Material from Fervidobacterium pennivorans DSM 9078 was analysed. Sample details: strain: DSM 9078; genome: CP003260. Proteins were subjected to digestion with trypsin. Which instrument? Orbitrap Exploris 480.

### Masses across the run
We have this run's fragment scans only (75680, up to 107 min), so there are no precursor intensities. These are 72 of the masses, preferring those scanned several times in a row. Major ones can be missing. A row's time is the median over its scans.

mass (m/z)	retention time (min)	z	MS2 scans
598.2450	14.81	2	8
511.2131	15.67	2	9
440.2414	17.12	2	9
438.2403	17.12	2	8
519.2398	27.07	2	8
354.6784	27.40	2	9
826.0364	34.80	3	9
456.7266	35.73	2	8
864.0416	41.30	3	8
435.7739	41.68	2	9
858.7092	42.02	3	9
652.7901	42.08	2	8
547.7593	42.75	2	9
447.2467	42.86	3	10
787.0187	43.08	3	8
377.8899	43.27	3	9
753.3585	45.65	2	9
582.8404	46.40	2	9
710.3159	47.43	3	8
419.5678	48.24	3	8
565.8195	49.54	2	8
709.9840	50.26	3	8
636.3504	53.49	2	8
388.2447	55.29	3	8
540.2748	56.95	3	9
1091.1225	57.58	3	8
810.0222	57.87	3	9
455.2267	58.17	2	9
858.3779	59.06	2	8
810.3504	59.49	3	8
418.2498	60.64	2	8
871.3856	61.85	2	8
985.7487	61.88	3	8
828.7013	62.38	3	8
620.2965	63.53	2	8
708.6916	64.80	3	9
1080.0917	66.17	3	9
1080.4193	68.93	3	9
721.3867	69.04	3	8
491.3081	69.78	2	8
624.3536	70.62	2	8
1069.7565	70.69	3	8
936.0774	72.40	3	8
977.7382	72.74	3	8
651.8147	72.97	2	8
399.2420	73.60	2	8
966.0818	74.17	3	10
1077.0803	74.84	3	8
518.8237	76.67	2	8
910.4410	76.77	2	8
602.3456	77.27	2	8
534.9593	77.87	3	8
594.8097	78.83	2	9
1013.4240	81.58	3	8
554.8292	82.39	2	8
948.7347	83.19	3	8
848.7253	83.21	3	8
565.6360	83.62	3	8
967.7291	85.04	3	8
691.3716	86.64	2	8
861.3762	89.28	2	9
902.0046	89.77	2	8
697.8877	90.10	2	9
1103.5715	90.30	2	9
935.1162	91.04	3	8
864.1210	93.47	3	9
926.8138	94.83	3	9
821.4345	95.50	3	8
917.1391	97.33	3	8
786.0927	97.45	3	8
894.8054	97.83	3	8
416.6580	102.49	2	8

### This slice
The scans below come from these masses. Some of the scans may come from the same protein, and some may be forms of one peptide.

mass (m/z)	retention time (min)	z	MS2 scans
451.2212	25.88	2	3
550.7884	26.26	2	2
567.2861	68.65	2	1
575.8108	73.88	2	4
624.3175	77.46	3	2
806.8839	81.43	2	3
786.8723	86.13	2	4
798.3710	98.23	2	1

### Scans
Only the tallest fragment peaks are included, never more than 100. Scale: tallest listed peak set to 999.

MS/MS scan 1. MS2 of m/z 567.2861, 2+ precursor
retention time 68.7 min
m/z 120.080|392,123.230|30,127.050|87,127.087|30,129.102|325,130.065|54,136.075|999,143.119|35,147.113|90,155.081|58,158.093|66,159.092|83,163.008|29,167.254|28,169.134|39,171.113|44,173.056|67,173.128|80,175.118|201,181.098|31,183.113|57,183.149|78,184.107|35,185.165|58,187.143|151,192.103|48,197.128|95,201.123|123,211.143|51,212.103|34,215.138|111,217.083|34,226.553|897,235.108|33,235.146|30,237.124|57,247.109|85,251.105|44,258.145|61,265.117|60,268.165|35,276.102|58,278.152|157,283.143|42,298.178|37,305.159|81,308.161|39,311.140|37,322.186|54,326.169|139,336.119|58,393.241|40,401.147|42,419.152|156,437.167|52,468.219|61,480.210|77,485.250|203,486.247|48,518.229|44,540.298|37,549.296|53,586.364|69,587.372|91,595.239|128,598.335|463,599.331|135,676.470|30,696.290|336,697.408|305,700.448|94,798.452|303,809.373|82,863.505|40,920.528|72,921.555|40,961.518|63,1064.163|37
Assignments: 175.118 is y1; 322.186 is y2; 485.250 is y3; 598.335 is y4; 697.408 is y5; 798.452 is y6; 961.518 is y7; 173.056 is b2; 336.119 is b3; 437.167 is b4; 158.093 is y1-NH3; 305.159 is y2-NH3; 468.219 is y3-NH3; 419.152 is b4-H2O; 518.229 is b5-H2O; 173.128 is internal-TV-CO; 183.113 is internal-TV-H2O; 201.123 is internal-TV; 237.124 is internal-YT-CO; 247.109 is internal-YT-H2O; 265.117 is internal-YT; 283.143 is internal-YF-CO; 311.140 is internal-YF; 120.080 is immonium F; 136.075 is immonium Y
Interpretation: GDYTVIYFR
Chance of being right: 0.70
Other candidates: GDYTVLYFR (0.30)
From: Small ribosomal subunit protein bS6 (rpsF, H9UA36)

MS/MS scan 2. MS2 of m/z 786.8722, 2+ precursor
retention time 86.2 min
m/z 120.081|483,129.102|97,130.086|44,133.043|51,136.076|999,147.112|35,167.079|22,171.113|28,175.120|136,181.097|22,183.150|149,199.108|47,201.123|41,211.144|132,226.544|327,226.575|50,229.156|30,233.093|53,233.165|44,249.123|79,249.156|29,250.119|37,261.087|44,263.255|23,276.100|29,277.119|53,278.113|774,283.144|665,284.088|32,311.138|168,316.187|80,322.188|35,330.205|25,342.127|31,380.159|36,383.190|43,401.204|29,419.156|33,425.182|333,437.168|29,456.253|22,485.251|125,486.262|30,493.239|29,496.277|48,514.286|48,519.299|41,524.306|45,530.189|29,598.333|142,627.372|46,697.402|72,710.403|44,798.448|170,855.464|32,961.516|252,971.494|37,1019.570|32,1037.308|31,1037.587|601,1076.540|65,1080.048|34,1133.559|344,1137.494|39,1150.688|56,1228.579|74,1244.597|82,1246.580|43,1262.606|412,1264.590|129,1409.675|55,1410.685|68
Assignments: 175.120 is y1; 322.188 is y2; 485.251 is y3; 598.333 is y4; 697.402 is y5; 798.448 is y6; 961.516 is y7; 1076.540 is y8; 1133.559 is y9; 1262.606 is y10; 1409.675 is y11; 311.138 is b2; 1244.597 is y10-H2O; 283.144 is a2; 201.123 is internal-TV; 249.123 is internal-FE-CO; 277.119 is internal-FE; 437.168 is internal-GDYT; 120.081 is immonium F; 136.076 is immonium Y; 1410.685 is y11 iso1
Interpretation: YFEGDYTVIYFR
Chance of being right: 0.75
Other candidates: YFEGDYTVLYFR (0.25)
From: Small ribosomal subunit protein bS6 (rpsF, H9UA36)

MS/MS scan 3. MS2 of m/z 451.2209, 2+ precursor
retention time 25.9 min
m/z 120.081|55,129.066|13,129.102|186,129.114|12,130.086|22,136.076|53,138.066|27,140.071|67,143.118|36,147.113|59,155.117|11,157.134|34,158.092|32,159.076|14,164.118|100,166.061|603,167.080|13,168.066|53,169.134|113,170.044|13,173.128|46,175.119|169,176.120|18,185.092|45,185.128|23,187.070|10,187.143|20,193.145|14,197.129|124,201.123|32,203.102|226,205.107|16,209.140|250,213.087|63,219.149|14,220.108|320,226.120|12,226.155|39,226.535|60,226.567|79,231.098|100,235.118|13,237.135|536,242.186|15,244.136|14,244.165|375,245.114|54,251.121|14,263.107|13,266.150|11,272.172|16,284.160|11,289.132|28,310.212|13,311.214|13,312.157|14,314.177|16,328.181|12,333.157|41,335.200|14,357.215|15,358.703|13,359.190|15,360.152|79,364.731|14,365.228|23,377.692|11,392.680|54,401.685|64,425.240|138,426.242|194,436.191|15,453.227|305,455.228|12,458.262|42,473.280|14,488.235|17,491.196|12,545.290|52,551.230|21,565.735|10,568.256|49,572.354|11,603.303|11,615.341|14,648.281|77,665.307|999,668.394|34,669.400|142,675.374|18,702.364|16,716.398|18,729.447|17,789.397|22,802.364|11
Assignments: 175.119 is y1; 453.227 is y3; 568.256 is y4; 665.307 is y5; 333.157 is y5^2; 802.364 is y6; 401.685 is y6^2; 237.135 is b2; 158.092 is y1-NH3; 289.132 is y2-NH3; 551.230 is y4-NH3; 648.281 is y5-NH3; 392.680 is y6-H2O^2; 209.140 is a2; 360.152 is internal-PDF; 491.196 is internal-PDFM; 120.081 is immonium F; 129.114 is immonium R
Interpretation: VHPDFMR
Chance of being right: 0.99
From: Small ribosomal subunit protein bS6 (rpsF, H9UA36)

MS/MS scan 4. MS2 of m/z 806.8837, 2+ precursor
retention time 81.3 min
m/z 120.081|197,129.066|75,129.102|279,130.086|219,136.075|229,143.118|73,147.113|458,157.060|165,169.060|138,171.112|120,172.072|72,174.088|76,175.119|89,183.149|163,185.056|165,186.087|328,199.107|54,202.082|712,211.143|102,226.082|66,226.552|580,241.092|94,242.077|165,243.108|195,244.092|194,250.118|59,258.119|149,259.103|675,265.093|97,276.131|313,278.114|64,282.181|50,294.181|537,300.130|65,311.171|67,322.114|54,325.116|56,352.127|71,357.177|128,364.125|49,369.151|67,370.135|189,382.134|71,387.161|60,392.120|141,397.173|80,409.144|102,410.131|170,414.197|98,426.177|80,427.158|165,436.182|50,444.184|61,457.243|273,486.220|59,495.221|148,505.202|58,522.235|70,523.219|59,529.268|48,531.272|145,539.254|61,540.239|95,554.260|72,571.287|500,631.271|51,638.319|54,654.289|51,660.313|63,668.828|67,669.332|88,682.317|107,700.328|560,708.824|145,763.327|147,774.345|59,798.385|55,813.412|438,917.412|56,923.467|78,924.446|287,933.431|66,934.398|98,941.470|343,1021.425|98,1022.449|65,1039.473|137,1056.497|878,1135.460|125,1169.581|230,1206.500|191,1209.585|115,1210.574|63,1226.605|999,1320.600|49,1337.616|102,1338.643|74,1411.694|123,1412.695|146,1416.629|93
Assignments: 147.113 is y1; 294.181 is y2; 457.243 is y3; 571.287 is y4; 700.328 is y5; 813.412 is y6; 941.470 is y7; 1056.497 is y8; 1169.581 is y9; 1226.605 is y10; 1411.694 is y12; 202.082 is b2; 259.103 is b3; 387.161 is b4; 444.184 is b5; 129.102 is y1-H2O; 130.086 is y1-NH3; 554.260 is y4-NH3; 682.317 is y5-H2O; 923.467 is y7-H2O; 924.446 is y7-NH3; 1039.473 is y8-NH3; 1209.585 is y10-NH3; 668.828 is y11-H2O^2; 185.056 is b2-NH3; 241.092 is b3-H2O; 242.077 is b3-NH3; 369.151 is b4-H2O; 370.135 is b4-NH3; 426.177 is b5-H2O; 427.158 is b5-NH3; 539.254 is b6-H2O; 540.239 is b6-NH3; 654.289 is b7-H2O; 174.088 is a2; 143.118 is internal-GL-CO; 171.112 is internal-GL; 172.072 is internal-NG; 186.087 is internal-GQ; 243.108 is internal-GQG; 244.092 is internal-DQ; 250.118 is internal-NY-CO; 278.114 is internal-NY; 300.130 is internal-NGQ; 357.177 is internal-LDQ; 414.197 is internal-QGLD; 486.220 is internal-DQLE; 120.081 is immonium F; 136.075 is immonium Y; 669.332 is y11-H2O^2 iso1; 1412.695 is y12 iso1
Interpretation: SNGQGLDQLENYFK
Chance of being right: 0.99
From: Small ribosomal subunit protein bS6 (rpsF, H9UA36)

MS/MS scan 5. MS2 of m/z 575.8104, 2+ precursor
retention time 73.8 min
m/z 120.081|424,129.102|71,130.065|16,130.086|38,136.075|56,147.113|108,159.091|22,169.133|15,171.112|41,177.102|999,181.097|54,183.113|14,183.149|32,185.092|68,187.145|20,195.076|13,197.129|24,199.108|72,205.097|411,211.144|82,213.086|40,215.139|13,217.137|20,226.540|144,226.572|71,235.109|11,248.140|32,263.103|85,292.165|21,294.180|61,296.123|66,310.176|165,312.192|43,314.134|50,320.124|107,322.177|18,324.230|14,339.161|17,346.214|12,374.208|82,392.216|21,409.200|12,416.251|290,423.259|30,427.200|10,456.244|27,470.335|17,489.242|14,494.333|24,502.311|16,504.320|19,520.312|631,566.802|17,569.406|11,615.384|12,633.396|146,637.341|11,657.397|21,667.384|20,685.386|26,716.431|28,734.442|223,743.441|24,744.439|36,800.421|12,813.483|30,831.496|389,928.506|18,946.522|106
Assignments: no assignments
Interpretation: no peptide assigned

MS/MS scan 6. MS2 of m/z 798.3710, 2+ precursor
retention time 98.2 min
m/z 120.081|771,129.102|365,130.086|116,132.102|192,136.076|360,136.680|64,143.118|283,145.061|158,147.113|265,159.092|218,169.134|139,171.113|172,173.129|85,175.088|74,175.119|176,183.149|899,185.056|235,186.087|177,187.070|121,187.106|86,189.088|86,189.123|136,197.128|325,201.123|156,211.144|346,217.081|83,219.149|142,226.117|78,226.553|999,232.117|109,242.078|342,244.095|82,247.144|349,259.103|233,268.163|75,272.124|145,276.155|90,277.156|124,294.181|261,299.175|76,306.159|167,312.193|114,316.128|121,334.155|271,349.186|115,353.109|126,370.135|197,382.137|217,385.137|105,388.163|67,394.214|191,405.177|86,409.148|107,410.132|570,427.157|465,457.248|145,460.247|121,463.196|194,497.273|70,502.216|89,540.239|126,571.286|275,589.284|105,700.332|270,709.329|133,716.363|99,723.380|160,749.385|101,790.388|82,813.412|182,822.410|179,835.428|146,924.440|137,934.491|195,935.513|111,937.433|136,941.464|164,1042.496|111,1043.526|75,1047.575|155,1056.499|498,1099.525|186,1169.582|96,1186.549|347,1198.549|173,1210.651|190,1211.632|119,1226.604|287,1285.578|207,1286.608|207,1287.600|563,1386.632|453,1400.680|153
Assignments: 147.113 is y1; 294.181 is y2; 457.248 is y3; 571.286 is y4; 700.332 is y5; 813.412 is y6; 941.464 is y7; 1056.499 is y8; 1169.582 is y9; 1226.604 is y10; 185.056 is b2; 242.078 is b3; 370.135 is b4; 427.157 is b5; 540.239 is b6; 129.102 is y1-H2O; 130.086 is y1-NH3; 277.156 is y2-NH3; 924.440 is y7-NH3; 353.109 is b4-NH3; 409.148 is b5-H2O; 410.132 is b5-NH3; 120.081 is immonium F; 136.076 is immonium Y
Interpretation: SN(-nh3)GQGLDQLENYFK
Chance of being right: 0.50
Other candidates: SNGQ(-nh3)GLDQLENYFK (0.25)
From: Small ribosomal subunit protein bS6 (rpsF, H9UA36), if the peptide is right

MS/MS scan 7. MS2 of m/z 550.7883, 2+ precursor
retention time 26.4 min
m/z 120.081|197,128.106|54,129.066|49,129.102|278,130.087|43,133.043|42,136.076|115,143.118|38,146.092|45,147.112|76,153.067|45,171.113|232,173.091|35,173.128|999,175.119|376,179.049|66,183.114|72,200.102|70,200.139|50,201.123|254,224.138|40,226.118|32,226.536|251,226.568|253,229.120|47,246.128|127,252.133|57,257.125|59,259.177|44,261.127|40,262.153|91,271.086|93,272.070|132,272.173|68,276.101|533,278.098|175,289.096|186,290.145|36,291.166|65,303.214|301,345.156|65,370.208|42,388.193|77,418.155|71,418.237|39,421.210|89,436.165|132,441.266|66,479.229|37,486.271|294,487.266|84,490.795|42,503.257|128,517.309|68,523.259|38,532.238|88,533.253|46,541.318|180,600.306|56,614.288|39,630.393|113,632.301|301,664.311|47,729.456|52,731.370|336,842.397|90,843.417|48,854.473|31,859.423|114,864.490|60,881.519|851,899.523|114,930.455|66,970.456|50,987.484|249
Assignments: 175.119 is y1; 290.145 is y2; 503.257 is y4; 632.301 is y5; 731.370 is y6; 859.423 is y7; 930.455 is y8; 987.484 is y9; 171.113 is b2; 370.208 is b4; 614.288 is y5-H2O; 842.397 is y7-NH3; 421.210 is y7-H2O^2; 970.456 is y9-NH3; 224.138 is b3-H2O; 143.118 is a2; 257.125 is internal-GAQ
Interpretation: LGAQVENVDR
Chance of being right: 0.99
From: Small ribosomal subunit protein bS6 (rpsF, H9UA36)

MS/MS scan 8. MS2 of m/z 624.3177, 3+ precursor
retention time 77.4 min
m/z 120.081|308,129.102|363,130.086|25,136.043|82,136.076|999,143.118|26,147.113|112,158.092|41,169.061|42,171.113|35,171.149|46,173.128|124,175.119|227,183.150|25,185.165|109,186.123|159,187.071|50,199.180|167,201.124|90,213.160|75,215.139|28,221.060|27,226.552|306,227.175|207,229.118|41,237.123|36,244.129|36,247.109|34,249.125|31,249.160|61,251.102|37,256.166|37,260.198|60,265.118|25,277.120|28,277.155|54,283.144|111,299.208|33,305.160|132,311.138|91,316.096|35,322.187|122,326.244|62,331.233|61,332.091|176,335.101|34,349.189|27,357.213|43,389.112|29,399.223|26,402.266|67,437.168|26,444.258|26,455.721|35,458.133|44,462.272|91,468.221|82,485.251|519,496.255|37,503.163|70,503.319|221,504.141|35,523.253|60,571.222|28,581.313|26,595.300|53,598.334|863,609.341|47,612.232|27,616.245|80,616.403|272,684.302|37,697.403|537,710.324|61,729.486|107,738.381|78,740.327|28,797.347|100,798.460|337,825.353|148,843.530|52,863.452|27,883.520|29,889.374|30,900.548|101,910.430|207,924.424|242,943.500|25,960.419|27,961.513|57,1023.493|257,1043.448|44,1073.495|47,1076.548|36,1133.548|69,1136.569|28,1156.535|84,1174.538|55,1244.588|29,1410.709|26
Assignments: 175.119 is y1; 322.187 is y2; 485.251 is y3; 598.334 is y4; 697.403 is y5; 961.513 is y7; 1076.548 is y8; 171.113 is b2; 299.208 is b3; 462.272 is b4; 609.341 is b5; 738.381 is b6; 910.430 is b8; 455.721 is b8^2; 1073.495 is b9; 1174.538 is b10; 158.092 is y1-NH3; 305.160 is y2-NH3; 468.221 is y3-NH3; 581.313 is y4-NH3; 943.500 is y7-H2O; 1244.588 is y10-H2O; 444.258 is b4-H2O; 1156.535 is b10-H2O; 143.118 is a2; 169.061 is internal-EG-H2O; 173.128 is internal-TV-CO; 185.165 is internal-VI-CO; 186.123 is internal-GK; 187.071 is internal-EG; 201.124 is internal-TV; 213.160 is internal-VI; 237.123 is internal-YT-CO; 247.109 is internal-YT-H2O; 249.125 is internal-FE-CO; 249.160 is internal-IY-CO; 265.118 is internal-YT; 277.120 is internal-FE; 277.155 is internal-IY; 283.144 is internal-YF-CO; 311.138 is internal-YF; 349.189 is internal-GKY; 437.168 is internal-GDYT; 496.255 is internal-GKYF; 120.081 is immonium F; 136.076 is immonium Y
Interpretation: IGKYFEGDYTVIYFR
Chance of being right: 0.75
Other candidates: IGKYFEGDYTVLYFR (0.25)
From: Small ribosomal subunit protein bS6 (rpsF, H9UA36)

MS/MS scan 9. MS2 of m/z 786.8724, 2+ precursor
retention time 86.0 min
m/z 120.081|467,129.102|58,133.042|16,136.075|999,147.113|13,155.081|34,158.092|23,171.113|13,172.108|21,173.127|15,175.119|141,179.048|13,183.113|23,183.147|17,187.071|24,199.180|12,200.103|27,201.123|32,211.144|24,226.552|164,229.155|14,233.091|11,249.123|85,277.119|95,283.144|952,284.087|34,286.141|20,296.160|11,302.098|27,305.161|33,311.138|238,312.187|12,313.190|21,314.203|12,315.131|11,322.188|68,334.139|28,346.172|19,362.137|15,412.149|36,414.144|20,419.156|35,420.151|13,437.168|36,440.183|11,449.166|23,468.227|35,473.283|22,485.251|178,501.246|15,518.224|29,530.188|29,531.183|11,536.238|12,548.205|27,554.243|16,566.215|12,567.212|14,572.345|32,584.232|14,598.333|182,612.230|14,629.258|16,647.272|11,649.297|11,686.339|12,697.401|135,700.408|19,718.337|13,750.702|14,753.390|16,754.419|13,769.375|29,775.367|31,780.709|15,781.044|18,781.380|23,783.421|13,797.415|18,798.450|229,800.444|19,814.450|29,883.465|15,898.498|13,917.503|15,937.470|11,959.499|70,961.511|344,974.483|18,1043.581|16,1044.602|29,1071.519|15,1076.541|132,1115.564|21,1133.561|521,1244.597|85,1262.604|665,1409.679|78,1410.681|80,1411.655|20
Assignments: 175.119 is y1; 322.188 is y2; 485.251 is y3; 598.333 is y4; 697.401 is y5; 798.450 is y6; 961.511 is y7; 1076.541 is y8; 1133.561 is y9; 1262.604 is y10; 1409.679 is y11; 311.138 is b2; 440.183 is b3; 612.230 is b5; 158.092 is y1-NH3; 305.161 is y2-NH3; 468.227 is y3-NH3; 1244.597 is y10-H2O; 283.144 is a2; 584.232 is a5; 173.127 is internal-TV-CO; 183.113 is internal-TV-H2O; 187.071 is internal-EG; 201.123 is internal-TV; 249.123 is internal-FE-CO; 277.119 is internal-FE; 284.087 is internal-EGD-H2O; 302.098 is internal-EGD; 334.139 is internal-FEG; 437.168 is internal-GDYT; 449.166 is internal-FEGD; 120.081 is immonium F; 136.075 is immonium Y; 1410.681 is y11 iso1
Interpretation: YFEGDYTVIYFR
Chance of being right: 0.75
Other candidates: YFEGDYTVLYFR (0.25)
From: Small ribosomal subunit protein bS6 (rpsF, H9UA36)

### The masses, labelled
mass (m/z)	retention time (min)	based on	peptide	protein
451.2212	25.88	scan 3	VHPDFMR	rpsF
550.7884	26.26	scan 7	LGAQVENVDR	rpsF
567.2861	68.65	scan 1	GDYTVIYFR (I or L uncertain)	rpsF
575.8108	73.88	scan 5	unknown	-
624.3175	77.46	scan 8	IGKYFEGDYTVIYFR (I or L uncertain)	rpsF
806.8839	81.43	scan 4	SNGQGLDQLENYFK	rpsF
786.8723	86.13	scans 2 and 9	YFEGDYTVIYFR (I or L uncertain)	rpsF
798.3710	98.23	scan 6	SN(-nh3)GQGLDQLENYFK (only a guess)	rpsF, if the peptide is right

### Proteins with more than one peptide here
- Scans 1, 2, 3, 4, 7, 8 and 9: 6 peptides of Small ribosomal subunit protein bS6 (rpsF, H9UA36). These scans cover residues 34-43 and 53-88 of its 129 residues. Scan 6 may belong here too.